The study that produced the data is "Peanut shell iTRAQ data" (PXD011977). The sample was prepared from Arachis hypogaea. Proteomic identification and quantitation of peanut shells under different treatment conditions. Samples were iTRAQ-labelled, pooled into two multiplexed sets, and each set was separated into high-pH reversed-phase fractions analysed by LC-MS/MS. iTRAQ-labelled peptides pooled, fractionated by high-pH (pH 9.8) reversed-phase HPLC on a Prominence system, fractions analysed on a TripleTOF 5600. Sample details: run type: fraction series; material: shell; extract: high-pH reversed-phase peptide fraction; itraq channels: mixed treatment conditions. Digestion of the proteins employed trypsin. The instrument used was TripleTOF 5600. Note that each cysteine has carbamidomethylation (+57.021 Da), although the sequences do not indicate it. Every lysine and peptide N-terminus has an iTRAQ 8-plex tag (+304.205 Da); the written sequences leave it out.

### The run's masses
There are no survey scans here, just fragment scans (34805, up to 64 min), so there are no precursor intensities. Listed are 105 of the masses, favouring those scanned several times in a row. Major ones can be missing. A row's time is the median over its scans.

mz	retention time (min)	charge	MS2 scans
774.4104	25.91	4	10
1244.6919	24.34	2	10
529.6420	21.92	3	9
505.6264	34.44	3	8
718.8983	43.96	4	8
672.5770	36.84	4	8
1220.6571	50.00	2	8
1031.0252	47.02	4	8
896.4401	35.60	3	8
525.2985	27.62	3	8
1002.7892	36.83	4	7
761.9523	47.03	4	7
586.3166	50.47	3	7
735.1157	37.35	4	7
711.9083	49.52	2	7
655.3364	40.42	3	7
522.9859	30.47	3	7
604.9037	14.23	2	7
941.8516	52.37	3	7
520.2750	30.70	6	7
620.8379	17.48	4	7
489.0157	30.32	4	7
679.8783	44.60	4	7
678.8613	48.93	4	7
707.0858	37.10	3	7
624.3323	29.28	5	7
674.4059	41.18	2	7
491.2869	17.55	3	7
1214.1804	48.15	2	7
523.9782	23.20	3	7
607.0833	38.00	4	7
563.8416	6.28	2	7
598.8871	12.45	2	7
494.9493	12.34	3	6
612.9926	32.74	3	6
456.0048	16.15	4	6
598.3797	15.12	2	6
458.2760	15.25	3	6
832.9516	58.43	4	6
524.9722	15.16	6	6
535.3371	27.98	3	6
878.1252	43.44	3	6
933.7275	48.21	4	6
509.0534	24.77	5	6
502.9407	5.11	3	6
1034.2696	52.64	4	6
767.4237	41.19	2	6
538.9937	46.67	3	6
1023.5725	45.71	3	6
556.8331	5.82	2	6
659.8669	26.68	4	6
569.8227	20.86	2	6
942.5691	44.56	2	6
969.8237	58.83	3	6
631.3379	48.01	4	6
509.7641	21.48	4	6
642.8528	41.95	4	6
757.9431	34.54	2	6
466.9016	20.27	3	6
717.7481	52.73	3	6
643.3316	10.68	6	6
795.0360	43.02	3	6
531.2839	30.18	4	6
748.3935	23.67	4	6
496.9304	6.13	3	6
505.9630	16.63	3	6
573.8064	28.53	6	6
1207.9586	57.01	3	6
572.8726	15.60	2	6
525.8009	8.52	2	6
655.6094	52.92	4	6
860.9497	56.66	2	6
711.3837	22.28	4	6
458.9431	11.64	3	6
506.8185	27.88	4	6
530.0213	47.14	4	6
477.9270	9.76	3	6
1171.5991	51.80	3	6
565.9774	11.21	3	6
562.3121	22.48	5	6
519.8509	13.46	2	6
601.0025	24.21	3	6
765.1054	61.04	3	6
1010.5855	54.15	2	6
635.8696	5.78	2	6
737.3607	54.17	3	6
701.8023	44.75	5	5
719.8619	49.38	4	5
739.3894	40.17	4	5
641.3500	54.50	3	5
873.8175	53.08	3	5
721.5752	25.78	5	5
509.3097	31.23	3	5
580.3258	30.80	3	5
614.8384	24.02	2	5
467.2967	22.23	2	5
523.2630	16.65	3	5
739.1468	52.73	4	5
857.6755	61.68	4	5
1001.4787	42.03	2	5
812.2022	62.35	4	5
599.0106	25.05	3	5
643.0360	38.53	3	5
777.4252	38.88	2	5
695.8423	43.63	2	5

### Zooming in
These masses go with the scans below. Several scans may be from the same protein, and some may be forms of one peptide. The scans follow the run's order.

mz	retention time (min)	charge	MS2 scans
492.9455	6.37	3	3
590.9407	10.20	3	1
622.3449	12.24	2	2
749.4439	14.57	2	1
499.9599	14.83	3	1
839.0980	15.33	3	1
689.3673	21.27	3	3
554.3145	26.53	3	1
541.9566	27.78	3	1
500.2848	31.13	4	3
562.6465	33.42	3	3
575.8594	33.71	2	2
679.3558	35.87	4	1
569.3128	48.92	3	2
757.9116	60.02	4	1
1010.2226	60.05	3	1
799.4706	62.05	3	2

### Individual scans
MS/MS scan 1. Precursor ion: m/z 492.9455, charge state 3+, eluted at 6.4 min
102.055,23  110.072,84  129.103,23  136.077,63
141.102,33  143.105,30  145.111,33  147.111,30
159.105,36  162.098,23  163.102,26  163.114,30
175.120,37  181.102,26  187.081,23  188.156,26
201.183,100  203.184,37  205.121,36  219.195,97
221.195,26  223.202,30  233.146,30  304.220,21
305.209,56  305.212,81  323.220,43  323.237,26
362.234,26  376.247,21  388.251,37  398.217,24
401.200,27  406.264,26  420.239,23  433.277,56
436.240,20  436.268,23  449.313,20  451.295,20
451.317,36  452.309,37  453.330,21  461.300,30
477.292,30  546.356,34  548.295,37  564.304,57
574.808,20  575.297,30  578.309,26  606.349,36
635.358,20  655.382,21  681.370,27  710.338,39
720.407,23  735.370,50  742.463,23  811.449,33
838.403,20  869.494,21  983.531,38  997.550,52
Identified fragments:
323.220 y3^2 +PKP
436.268 y5^2 +EP
406.264 b1 +T
477.292 b2 +A
606.349 b3 +E
983.531 y6-NH3
449.313 a2
102.055 E immonium
Top hit: TAEEPPKP
Assignment confidence: 0.90
Source protein: Plasma membrane-associated cation-binding protein (Ahy_B04g070361, A0A444ZGE9)

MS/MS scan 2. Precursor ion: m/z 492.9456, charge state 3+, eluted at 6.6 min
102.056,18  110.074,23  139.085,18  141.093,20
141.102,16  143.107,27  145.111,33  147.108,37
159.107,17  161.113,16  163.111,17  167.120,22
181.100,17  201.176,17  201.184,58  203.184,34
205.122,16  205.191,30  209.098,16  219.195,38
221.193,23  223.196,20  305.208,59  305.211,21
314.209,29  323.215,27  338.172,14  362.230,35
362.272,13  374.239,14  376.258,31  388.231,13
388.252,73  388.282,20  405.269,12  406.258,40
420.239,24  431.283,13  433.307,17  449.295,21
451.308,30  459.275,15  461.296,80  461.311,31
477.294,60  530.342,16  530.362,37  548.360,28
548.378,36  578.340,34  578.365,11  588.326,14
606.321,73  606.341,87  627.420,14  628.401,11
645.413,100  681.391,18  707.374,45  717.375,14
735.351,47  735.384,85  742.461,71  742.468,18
Same precursor as scan 1 and at about the same time. Shared peaks include scan 1's b1, b2, b3 and y3^2.
Identified fragments:
548.378 y2 +KP
645.413 y3 +P
323.215 y3^2
742.468 y4 +P
406.258 b1 +T
477.294 b2 +A
606.341 b3 +E
735.384 b4 +E
681.391 b7^2 +PPK
530.362 y2-H2O
628.401 y3-NH3
588.326 b3-H2O
717.375 b4-H2O
449.295 a2
578.340 a3
102.056 E immonium
305.211 intact tag
Top hit: TAEEPPKP
Assignment confidence: 0.99
Source protein: Plasma membrane-associated cation-binding protein (Ahy_B04g070361, A0A444ZGE9)

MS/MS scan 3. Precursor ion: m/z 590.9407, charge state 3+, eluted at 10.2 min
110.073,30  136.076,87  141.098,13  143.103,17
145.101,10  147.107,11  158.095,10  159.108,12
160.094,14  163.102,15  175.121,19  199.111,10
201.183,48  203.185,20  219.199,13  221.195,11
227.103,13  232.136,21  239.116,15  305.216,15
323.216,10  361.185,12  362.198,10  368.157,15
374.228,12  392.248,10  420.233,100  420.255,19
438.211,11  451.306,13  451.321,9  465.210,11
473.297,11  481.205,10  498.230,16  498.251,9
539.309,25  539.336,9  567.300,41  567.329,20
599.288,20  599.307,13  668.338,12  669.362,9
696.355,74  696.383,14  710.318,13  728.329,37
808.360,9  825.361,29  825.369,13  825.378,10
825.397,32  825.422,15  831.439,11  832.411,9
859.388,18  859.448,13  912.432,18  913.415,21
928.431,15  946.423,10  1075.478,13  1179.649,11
Identified fragments:
175.121 y1 +R
232.136 y2 +G
361.185 y3 +E
498.251 y4 +H
599.288 y5 +T
728.329 y6 +E
825.378 y7 +P
912.432 y8 +S
1075.478 y9 +Y
420.233 b1 +D
567.300 b2 +F
696.355 b3 +E
158.095 y1-NH3
710.318 y6-H2O
808.360 y7-NH3
928.431 b5-H2O
392.248 a1
539.309 a2
227.103 int PE
368.157 int ETH
465.210 int PETH
110.073 H immonium
136.076 Y immonium
Top hit: DFEYSPETHEGR
Assignment confidence: 0.99
Source protein: V-type proton ATPase subunit C (Ahy_B06g084560, A0A444YS81)

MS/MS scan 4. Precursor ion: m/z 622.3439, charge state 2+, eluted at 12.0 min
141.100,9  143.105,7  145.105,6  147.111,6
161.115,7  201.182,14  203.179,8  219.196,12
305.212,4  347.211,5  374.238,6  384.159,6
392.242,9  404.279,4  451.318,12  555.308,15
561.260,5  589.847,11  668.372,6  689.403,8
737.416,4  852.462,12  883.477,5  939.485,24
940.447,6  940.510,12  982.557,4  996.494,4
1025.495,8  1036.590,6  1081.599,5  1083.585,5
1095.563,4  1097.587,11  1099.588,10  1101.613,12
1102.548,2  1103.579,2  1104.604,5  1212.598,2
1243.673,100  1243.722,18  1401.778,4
Identified fragments:
689.403 y6
852.462 y7 +Y
392.242 b1 +S
555.308 b2 +Y
883.477 b5 +LSQ
982.557 b6 +V
737.416 b4-H2O
305.212 intact tag
Top hit: SYLSQVSR
Assignment confidence: 0.65
Competing matches: something unlisted [0.35]
Source protein: Vacuolar protein sorting-associated protein 35 (Ahy_Scaffold1g107129, A0A444WUN3), if the peptide is right

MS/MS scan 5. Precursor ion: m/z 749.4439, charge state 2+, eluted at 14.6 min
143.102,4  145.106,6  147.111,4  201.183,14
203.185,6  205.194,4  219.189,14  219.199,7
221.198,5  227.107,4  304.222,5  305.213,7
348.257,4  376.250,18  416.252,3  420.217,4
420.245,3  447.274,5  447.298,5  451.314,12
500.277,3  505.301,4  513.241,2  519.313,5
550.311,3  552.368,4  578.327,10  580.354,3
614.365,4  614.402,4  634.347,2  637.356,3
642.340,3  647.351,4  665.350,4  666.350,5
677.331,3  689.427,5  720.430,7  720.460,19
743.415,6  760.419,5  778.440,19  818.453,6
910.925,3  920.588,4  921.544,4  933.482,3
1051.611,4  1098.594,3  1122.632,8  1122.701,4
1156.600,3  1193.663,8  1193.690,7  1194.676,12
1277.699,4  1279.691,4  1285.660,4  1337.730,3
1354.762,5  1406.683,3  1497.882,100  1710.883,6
Identified fragments:
451.314 y1 +K
552.368 y2 +T
720.460 y4 +PA
920.588 y6 +SL
1051.611 y7 +M
1122.632 y8 +A
376.250 b1 +A
578.327 b3 +AM
665.350 b4 +S
778.440 b5 +L
647.351 b4-H2O
760.419 b5-H2O
348.257 a1
1497.882 precursor
305.213 intact tag
Top hit: AAMSLPATK
Assignment confidence: 0.99
Source protein: Chorismate synthase (Ahy_A09g041490, A0A445BCY7)

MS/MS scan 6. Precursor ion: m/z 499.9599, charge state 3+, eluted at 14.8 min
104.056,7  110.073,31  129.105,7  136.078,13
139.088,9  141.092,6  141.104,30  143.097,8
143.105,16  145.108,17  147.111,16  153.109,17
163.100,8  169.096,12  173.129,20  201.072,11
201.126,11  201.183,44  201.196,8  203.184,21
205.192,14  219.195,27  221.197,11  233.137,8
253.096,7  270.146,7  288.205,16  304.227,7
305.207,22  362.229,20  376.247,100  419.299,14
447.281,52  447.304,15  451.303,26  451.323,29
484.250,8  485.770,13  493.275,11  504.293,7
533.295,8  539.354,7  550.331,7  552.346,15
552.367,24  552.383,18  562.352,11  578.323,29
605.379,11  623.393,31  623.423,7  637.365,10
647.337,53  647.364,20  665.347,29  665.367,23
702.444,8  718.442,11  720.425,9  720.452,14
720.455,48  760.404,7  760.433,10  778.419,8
Same neutral mass as scan 5, in a different charge state and at about the same time. Shared peaks include scan 5's b1, b3, y1, y2 and y4.
Identified fragments:
451.323 y1 +K
552.367 y2 +T
623.393 y3 +A
720.455 y4 +P
376.247 b1 +A
447.281 b2 +A
578.323 b3 +M
665.367 b4 +S
702.444 y4-H2O
647.337 b4-H2O
760.433 b5-H2O
419.299 a2
550.331 a3
637.365 a4
270.146 int PAT
Top hit: AAMSLPATK
Assignment confidence: 0.99
Source protein: Chorismate synthase (Ahy_A09g041490, A0A445BCY7)

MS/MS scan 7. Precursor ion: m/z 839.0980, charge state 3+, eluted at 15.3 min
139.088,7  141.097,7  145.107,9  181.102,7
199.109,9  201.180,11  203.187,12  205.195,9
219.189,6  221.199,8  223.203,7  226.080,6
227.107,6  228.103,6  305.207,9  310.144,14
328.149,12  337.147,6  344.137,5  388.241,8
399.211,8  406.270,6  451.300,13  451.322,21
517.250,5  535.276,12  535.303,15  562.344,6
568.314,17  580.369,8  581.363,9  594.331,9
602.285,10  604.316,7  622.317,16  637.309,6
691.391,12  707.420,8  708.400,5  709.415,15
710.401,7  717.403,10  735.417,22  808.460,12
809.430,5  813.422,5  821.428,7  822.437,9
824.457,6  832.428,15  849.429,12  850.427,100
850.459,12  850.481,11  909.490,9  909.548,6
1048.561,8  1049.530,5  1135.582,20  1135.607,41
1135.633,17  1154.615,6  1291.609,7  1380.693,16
Identified fragments:
451.322 y1 +K
580.369 y2 +E
709.415 y3 +E
808.460 y4 +V
1135.607 y7 +PET
568.314 y7^2
406.270 b1 +T
535.303 b2 +E
735.417 b4 +SL
850.459 b5 +D
1048.561 b7 +PT
1135.582 b8 +S
1380.693 b11 +SSA
562.344 y2-H2O
691.391 y3-H2O
604.316 b3-H2O
717.403 b4-H2O
832.428 b5-H2O
1291.609 b10-H2O
594.331 a3
Top hit: TESLDPTSSSAPETVEEK
Assignment confidence: 0.99
Source protein: Plasma membrane-associated cation-binding protein (Ahy_B04g070361, A0A444ZGE9)

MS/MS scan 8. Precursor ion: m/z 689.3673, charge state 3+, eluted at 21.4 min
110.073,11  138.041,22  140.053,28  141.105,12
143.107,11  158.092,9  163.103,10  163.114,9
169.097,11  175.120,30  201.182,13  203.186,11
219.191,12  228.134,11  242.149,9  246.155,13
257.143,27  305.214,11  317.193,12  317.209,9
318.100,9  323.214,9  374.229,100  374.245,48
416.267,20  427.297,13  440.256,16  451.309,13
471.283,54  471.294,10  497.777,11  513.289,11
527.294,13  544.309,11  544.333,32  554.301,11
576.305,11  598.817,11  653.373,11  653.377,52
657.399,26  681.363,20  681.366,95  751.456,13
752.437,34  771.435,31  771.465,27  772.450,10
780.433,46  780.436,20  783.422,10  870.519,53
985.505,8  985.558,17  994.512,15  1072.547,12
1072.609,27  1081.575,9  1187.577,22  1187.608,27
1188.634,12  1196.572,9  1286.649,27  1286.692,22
Identified fragments: none made
Top hit: no confident match

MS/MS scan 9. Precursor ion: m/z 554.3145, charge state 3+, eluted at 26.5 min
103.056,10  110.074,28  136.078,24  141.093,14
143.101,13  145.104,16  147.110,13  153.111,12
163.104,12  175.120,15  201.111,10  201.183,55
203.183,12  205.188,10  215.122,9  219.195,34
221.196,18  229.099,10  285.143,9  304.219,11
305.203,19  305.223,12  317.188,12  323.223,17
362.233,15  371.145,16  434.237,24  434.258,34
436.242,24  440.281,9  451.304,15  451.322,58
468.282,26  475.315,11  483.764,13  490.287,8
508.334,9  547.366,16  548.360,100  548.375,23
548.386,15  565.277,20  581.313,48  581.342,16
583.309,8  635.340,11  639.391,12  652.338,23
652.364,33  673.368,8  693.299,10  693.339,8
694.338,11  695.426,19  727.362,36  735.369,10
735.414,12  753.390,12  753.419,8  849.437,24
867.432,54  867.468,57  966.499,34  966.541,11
Identified fragments:
451.322 y1 +K
548.375 y2 +P
695.426 y3 +F
434.258 b1 +E
581.313 b2 +F
652.364 b3 +A
753.419 b4 +T
867.468 b5 +N
966.541 b6 +V
735.414 b4-H2O
849.437 b5-H2O
Top hit: EFATNVFPK
Assignment confidence: 0.95
Source protein: Bet v I/Major latex protein domain-containing protein (Ahy_A03g011044, A0A445DPE8)

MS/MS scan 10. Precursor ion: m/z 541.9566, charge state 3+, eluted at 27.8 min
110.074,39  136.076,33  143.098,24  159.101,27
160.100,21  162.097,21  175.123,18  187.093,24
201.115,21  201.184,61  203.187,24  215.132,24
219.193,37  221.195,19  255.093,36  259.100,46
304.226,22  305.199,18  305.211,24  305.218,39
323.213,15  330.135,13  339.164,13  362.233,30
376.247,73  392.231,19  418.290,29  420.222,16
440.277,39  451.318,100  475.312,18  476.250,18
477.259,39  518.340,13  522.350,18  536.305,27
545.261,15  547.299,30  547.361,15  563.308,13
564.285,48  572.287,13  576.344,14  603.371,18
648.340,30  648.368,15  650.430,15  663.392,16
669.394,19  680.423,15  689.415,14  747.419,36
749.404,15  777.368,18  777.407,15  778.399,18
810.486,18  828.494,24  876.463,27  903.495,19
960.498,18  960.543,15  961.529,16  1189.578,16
Identified fragments:
547.299 y4
648.340 y5 +T
747.419 y6 +V
903.495 y8 +GV
960.543 y9 +G
362.233 b1 +G
477.259 b2 +D
564.285 b3 +S
777.407 b6 +VGG
876.463 b7 +V
536.305 a3
749.404 a6
305.211 intact tag
Top hit: GDSVGGVVTCIVR with an M+1 precursor
Assignment confidence: 0.99
Source protein: Chorismate synthase (Ahy_A09g041490, A0A445BCY7)

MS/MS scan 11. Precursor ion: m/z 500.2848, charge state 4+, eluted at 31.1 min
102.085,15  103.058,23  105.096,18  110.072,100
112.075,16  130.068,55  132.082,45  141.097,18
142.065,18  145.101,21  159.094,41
Identified fragments: none made
Top hit: VRSAFTVRVQSPFTV
Assignment confidence: 0.60
Competing matches: something unlisted [0.40]
Source protein: Uncharacterized protein (Ahy_B01g053138, A0A445AR48), if the peptide is right

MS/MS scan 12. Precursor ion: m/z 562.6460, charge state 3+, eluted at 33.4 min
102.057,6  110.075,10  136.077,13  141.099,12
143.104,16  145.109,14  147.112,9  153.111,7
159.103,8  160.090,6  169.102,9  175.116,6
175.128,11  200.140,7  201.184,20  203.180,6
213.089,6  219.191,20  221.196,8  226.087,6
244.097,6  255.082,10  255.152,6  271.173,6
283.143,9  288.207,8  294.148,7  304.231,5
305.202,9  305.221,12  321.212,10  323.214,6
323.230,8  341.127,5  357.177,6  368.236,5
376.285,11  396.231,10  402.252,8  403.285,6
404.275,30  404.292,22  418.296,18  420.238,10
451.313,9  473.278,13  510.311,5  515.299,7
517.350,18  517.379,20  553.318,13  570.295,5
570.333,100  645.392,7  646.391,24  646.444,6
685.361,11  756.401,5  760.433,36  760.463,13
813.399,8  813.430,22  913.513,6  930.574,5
Identified fragments:
175.116 y1 +R
288.207 y2 +I
402.252 y3 +N
473.278 y4 +A
570.333 y5 +P
685.361 y6 +D
756.401 y7 +A
813.430 y8 +G
404.275 b1 +V
760.463 b4 +LEN
930.574 b6 +LG
271.173 y2-NH3
553.318 y5-NH3
913.513 b6-NH3
376.285 a1
283.143 int PAN
357.177 int LEN
Top hit: VLENLGADPANIR
Assignment confidence: 0.99
Source protein: a variant or close relative of Clp R domain-containing protein (Ahy_A08g041178, A0A445C1V2)

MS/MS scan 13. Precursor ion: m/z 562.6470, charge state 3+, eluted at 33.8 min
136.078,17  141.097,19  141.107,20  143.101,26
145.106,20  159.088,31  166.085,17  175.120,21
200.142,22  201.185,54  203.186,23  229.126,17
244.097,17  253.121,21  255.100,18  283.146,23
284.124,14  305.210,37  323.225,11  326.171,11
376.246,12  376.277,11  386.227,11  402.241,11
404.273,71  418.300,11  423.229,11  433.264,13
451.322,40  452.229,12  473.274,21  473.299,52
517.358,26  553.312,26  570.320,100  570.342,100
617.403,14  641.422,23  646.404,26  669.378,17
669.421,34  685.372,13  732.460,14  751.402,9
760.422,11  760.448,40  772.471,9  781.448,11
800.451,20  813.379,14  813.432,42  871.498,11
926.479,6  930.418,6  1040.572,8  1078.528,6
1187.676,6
Same precursor as scan 12 and at about the same time. The peaks in common include scan 12's b1, b4, y1, y3, y4, y5, y6 and y8.
Identified fragments:
175.120 y1 +R
402.241 y3 +NI
473.274 y4 +A
570.342 y5 +P
685.372 y6 +D
813.432 y8 +GA
404.273 b1 +V
517.358 b2 +L
646.404 b3 +E
760.448 b4 +N
553.312 y5-NH3
284.124 int ADP
305.210 intact tag
Top hit: VLENLGADPANIR
Assignment confidence: 0.99
Source protein: a variant or close relative of Clp R domain-containing protein (Ahy_A08g041178, A0A445C1V2)

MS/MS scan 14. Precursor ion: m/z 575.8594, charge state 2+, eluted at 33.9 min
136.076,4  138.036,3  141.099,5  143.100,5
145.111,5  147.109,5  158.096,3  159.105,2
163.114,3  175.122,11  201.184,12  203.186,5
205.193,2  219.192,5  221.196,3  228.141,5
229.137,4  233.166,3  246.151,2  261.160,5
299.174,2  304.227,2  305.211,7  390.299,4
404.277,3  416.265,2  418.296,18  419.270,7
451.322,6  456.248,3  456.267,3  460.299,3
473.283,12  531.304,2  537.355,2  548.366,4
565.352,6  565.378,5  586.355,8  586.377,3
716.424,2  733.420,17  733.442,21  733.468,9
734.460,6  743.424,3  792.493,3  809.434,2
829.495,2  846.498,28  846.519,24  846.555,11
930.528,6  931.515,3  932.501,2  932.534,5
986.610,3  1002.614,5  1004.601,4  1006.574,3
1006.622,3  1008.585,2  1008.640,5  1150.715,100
Identified fragments:
175.122 y1 +R
416.265 y4 +GLA
473.283 y5 +G
586.377 y6 +I
733.442 y7 +F
418.296 b1 +I
565.378 b2 +F
792.493 b5 +IGG
158.096 y1-NH3
456.248 y5-NH3
716.424 y7-NH3
390.299 a1
Top hit: IFIGGLAR
Assignment confidence: 0.95
Source protein: RRM domain-containing protein (Ahy_B05g074493, A0A444YZ31)

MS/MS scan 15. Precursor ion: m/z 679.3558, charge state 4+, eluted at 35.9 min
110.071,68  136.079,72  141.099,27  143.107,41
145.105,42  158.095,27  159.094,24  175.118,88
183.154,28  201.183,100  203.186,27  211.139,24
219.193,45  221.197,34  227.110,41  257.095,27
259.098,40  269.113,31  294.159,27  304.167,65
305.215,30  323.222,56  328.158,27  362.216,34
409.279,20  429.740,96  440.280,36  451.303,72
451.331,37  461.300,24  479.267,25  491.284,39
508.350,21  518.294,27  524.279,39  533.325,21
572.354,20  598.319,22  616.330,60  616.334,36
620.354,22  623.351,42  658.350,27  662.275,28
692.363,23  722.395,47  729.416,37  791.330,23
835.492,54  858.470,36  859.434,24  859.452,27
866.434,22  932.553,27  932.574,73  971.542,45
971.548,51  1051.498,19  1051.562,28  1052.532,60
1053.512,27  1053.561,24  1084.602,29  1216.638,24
Identified fragments:
175.118 y1 +R
524.279 y4 +YVS
623.351 y5 +V
835.492 y7 +LV
932.553 y8 +P
616.334 b3 +SSH
729.416 b4 +I
858.470 b5 +E
429.740 b5^2
971.548 b6 +I
158.095 y1-NH3
598.319 b3-H2O
409.279 int PLVV
110.071 H immonium
136.079 Y immonium
Top hit: SSHIEIINEQPETPLVVYVSR
Assignment confidence: 0.90
Source protein: ALIX V-shaped domain-containing protein (Ahy_A05g021677, A0A445CY02)

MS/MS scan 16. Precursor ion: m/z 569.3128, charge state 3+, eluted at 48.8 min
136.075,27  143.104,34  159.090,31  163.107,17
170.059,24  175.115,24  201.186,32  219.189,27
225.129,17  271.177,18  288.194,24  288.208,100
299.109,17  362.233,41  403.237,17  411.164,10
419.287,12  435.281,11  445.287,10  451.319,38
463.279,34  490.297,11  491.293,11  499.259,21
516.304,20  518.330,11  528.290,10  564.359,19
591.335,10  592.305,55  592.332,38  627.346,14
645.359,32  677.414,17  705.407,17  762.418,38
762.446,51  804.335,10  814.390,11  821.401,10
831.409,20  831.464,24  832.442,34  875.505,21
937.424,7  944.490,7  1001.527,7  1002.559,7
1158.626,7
Identified fragments:
288.208 y2 +LR
403.237 y3 +D
516.304 y4 +L
645.359 y5 +E
1001.527 y8 +GIW
362.233 b1 +G
463.279 b2 +T
592.332 b3 +E
705.407 b4 +L
762.418 b5 +G
875.505 b6 +I
271.177 y2-NH3
627.346 y5-H2O
435.281 a2
677.414 a4
159.090 W immonium
Top hit: GTELGIWELDLR
Assignment confidence: 0.99
Source protein: Protein SSUH2 homolog (Ahy_B04g072524, A0A444ZN52)

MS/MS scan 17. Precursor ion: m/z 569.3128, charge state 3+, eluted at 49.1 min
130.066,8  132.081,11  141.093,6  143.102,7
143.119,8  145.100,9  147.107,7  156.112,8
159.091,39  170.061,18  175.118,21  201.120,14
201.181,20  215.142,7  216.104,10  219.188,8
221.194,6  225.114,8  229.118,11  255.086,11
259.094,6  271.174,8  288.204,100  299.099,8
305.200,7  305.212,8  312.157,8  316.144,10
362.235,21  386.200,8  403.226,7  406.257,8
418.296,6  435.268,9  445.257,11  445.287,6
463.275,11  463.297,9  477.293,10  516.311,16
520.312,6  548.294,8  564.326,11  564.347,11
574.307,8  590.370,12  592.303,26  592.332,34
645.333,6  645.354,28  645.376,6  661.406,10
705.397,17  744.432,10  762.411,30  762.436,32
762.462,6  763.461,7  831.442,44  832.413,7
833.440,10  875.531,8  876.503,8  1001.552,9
The same precursor as scan 16 and at about the same time. The peaks in common include scan 16's b1, b2, b3, b4, b5, y2, y4 and y5.
Identified fragments:
175.118 y1 +R
288.204 y2 +L
403.226 y3 +D
516.311 y4 +L
645.354 y5 +E
831.442 y6 +W
1001.552 y8 +GI
362.235 b1 +G
463.275 b2 +T
592.332 b3 +E
705.397 b4 +L
762.436 b5 +G
271.174 y2-NH3
386.200 y3-NH3
574.307 b3-H2O
744.432 b5-H2O
564.326 a3
229.118 int LD
159.091 W immonium
305.212 intact tag
Top hit: GTELGIWELDLR
Assignment confidence: 0.99
Source protein: Protein SSUH2 homolog (Ahy_B04g072524, A0A444ZN52)

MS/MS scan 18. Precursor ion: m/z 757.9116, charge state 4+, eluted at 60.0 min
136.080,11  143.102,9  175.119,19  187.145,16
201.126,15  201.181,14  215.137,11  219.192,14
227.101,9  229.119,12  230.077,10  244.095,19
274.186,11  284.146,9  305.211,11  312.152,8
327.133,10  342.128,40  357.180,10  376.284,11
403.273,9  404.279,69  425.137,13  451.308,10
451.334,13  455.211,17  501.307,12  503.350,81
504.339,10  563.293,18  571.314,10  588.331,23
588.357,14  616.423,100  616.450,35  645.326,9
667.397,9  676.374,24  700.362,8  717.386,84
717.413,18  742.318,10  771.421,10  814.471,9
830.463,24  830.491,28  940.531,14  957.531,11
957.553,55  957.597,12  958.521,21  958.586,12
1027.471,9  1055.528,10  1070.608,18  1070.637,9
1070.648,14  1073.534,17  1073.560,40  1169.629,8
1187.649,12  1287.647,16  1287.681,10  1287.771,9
Identified fragments:
175.119 y1 +R
274.186 y2 +V
501.307 y4 +NI
588.357 y5 +S
717.386 y6 +E
830.463 y7 +I
958.521 y8 +Q
1073.560 y9 +D
1287.681 y11 +TL
404.279 b1 +V
503.350 b2 +V
616.423 b3 +L
957.553 b6 +PED
1070.637 b7 +L
571.314 y5-NH3
700.362 y6-NH3
940.531 y8-H2O
1055.528 y9-H2O
1169.629 y10-NH3
376.284 a1
187.145 int TL-CO
215.137 int TL
227.101 int PE
229.119 int DL
230.077 int DN
342.128 int PED
455.211 int LPED
305.211 intact tag
Top hit: VVLPEDLIDNETVTLDQIESNIVR
Assignment confidence: 0.99
Source protein: Chorismate synthase (Ahy_A09g041490, A0A445BCY7)

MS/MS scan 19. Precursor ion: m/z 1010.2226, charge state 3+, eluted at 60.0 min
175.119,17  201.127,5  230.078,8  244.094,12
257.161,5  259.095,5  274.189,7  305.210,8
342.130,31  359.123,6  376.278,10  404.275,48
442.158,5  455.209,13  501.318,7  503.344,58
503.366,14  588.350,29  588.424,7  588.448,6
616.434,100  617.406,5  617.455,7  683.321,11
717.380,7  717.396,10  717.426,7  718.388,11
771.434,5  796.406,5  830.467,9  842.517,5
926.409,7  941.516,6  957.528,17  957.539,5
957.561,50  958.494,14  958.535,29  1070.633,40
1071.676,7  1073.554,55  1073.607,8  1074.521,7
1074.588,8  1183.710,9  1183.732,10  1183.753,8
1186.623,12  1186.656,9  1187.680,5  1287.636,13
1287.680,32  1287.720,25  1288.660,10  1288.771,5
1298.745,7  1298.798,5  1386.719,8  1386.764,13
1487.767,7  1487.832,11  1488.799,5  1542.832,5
The same neutral mass as scan 18, in a different charge state and at about the same time. Shared peaks include scan 18's y2, y4, y5, y6, y7, y8, y9 and y11.
Identified fragments:
175.119 y1 +R
274.189 y2 +V
501.318 y4 +NI
588.350 y5 +S
717.396 y6 +E
830.467 y7 +I
958.535 y8 +Q
1073.554 y9 +D
1186.656 y10 +L
1287.680 y11 +T
1386.764 y12 +V
1487.832 y13 +T
404.275 b1 +V
503.344 b2 +V
616.434 b3 +L
842.517 b5 +PE
957.561 b6 +D
1070.633 b7 +L
1183.732 b8 +I
1298.745 b9 +D
257.161 y2-NH3
941.516 y8-NH3
588.448 a3
230.078 int DN
244.094 int NE
342.130 int PED
359.123 int DNE
Top hit: VVLPEDLIDNETVTLDQIESNIVR
Assignment confidence: 0.99
Source protein: Chorismate synthase (Ahy_A09g041490, A0A445BCY7)

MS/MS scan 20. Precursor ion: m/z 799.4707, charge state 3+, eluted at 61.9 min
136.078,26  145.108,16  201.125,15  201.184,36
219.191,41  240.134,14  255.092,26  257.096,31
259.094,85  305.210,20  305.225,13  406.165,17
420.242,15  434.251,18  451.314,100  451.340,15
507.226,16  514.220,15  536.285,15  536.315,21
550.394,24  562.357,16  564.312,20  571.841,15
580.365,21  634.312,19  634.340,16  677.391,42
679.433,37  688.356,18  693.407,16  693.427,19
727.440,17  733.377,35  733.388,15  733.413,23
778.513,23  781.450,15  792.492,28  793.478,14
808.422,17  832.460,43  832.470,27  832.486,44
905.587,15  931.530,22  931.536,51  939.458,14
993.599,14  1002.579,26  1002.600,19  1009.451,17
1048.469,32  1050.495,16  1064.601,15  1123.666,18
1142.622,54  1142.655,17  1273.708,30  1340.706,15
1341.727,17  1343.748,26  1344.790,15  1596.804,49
Identified fragments:
451.314 y1 +K
693.427 y3 +NQ
792.492 y4 +V
905.587 y5 +L
1123.666 y7 +AF
434.251 b1 +E
634.340 b3 +AE
733.413 b4 +V
832.470 b5 +V
931.536 b6 +V
1002.579 b7 +A
1273.708 b10 +SAL
1344.790 b11 +A
562.357 y2-NH3
1142.622 b9-H2O
793.478 precursor-H2O^3
305.210 intact tag
Top hit: EAEVVVASALAFLVNQK
Assignment confidence: 0.99
Source protein: Alpha-mannosidase (Ahy_A06g029472, A0A445CTD6)

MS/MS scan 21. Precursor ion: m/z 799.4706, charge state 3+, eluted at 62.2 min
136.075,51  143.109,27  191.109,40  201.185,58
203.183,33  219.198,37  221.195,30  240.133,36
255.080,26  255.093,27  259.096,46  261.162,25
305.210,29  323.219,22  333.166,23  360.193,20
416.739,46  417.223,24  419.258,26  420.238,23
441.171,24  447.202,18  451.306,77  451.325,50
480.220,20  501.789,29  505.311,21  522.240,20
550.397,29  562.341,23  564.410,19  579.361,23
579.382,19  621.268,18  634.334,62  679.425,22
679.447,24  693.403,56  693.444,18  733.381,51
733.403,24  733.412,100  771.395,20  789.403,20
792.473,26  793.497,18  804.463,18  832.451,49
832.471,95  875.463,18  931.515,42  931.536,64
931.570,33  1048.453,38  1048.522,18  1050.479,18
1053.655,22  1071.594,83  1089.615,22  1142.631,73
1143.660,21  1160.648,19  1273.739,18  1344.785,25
Same precursor as scan 20 and at about the same time. Recurring here: scan 20's b3, b4, b5, b6, b11 and y1.
Identified fragments:
451.325 y1 +K
579.382 y2 +Q
792.473 y4 +VN
562.341 y7^2 +AFL
634.334 b3 +EAE
733.403 b4 +V
832.471 b5 +V
931.536 b6 +V
1089.615 b8 +AS
1160.648 b9 +A
1273.739 b10 +L
1344.785 b11 +A
1071.594 b8-H2O
1142.631 b9-H2O
305.210 intact tag
Top hit: EAEVVVASALAFLVNQK
Assignment confidence: 0.99
Source protein: Alpha-mannosidase (Ahy_A06g029472, A0A445CTD6)

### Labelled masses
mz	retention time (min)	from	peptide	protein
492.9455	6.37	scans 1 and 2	TAEEPPKP	Plasma membrane-associated cation-binding protein (A0A444ZGE9)
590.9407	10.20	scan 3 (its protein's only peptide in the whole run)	DFEYSPETHEGR	V-type proton ATPase subunit C (A0A444YS81) (rests on one peptide)
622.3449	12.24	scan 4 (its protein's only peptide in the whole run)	SYLSQVSR (uncertain)	Vacuolar protein sorting-associated protein 35 (A0A444WUN3), if the peptide is right (rests on one peptide)
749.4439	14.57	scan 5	AAMSLPATK	Chorismate synthase (A0A445BCY7)
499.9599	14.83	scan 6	AAMSLPATK	Chorismate synthase (A0A445BCY7)
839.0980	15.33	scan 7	TESLDPTSSSAPETVEEK	Plasma membrane-associated cation-binding protein (A0A444ZGE9)
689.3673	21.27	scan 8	not assigned	-
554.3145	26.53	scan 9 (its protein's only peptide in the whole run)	EFATNVFPK	Bet v I/Major latex protein domain-containing protein (A0A445DPE8) (rests on one peptide)
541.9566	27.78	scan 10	GDSVGGVVTCIVR with an M+1 precursor	Chorismate synthase (A0A445BCY7)
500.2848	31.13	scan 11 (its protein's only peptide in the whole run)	VRSAFTVRVQSPFTV (uncertain)	Uncharacterized protein (A0A445AR48), if the peptide is right (rests on one peptide)
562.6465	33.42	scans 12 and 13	VLENLGADPANIR	a variant or close relative of Clp R domain-containing protein (A0A445C1V2)
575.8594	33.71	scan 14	IFIGGLAR	RRM domain-containing protein (A0A444YZ31)
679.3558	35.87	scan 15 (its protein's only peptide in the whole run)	SSHIEIINEQPETPLVVYVSR	ALIX V-shaped domain-containing protein (A0A445CY02) (rests on one peptide)
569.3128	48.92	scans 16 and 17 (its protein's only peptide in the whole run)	GTELGIWELDLR	Protein SSUH2 homolog (A0A444ZN52) (rests on one peptide)
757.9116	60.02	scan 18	VVLPEDLIDNETVTLDQIESNIVR	Chorismate synthase (A0A445BCY7)
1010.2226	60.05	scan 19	VVLPEDLIDNETVTLDQIESNIVR	Chorismate synthase (A0A445BCY7)
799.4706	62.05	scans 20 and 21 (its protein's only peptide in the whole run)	EAEVVVASALAFLVNQK	Alpha-mannosidase (A0A445CTD6) (rests on one peptide)

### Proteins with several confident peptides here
- Scans 1, 2 and 7: 2 peptides of Plasma membrane-associated cation-binding protein (Ahy_B04g070361, A0A444ZGE9). These scans cover residues 174-191 and 216-223 of its 223 residues.
- Scans 5, 6, 10, 18 and 19: 3 peptides of Chorismate synthase (Ahy_A09g041490, A0A445BCY7). These scans cover residues 310-333, 354-366 and 387-395 of its 534 residues.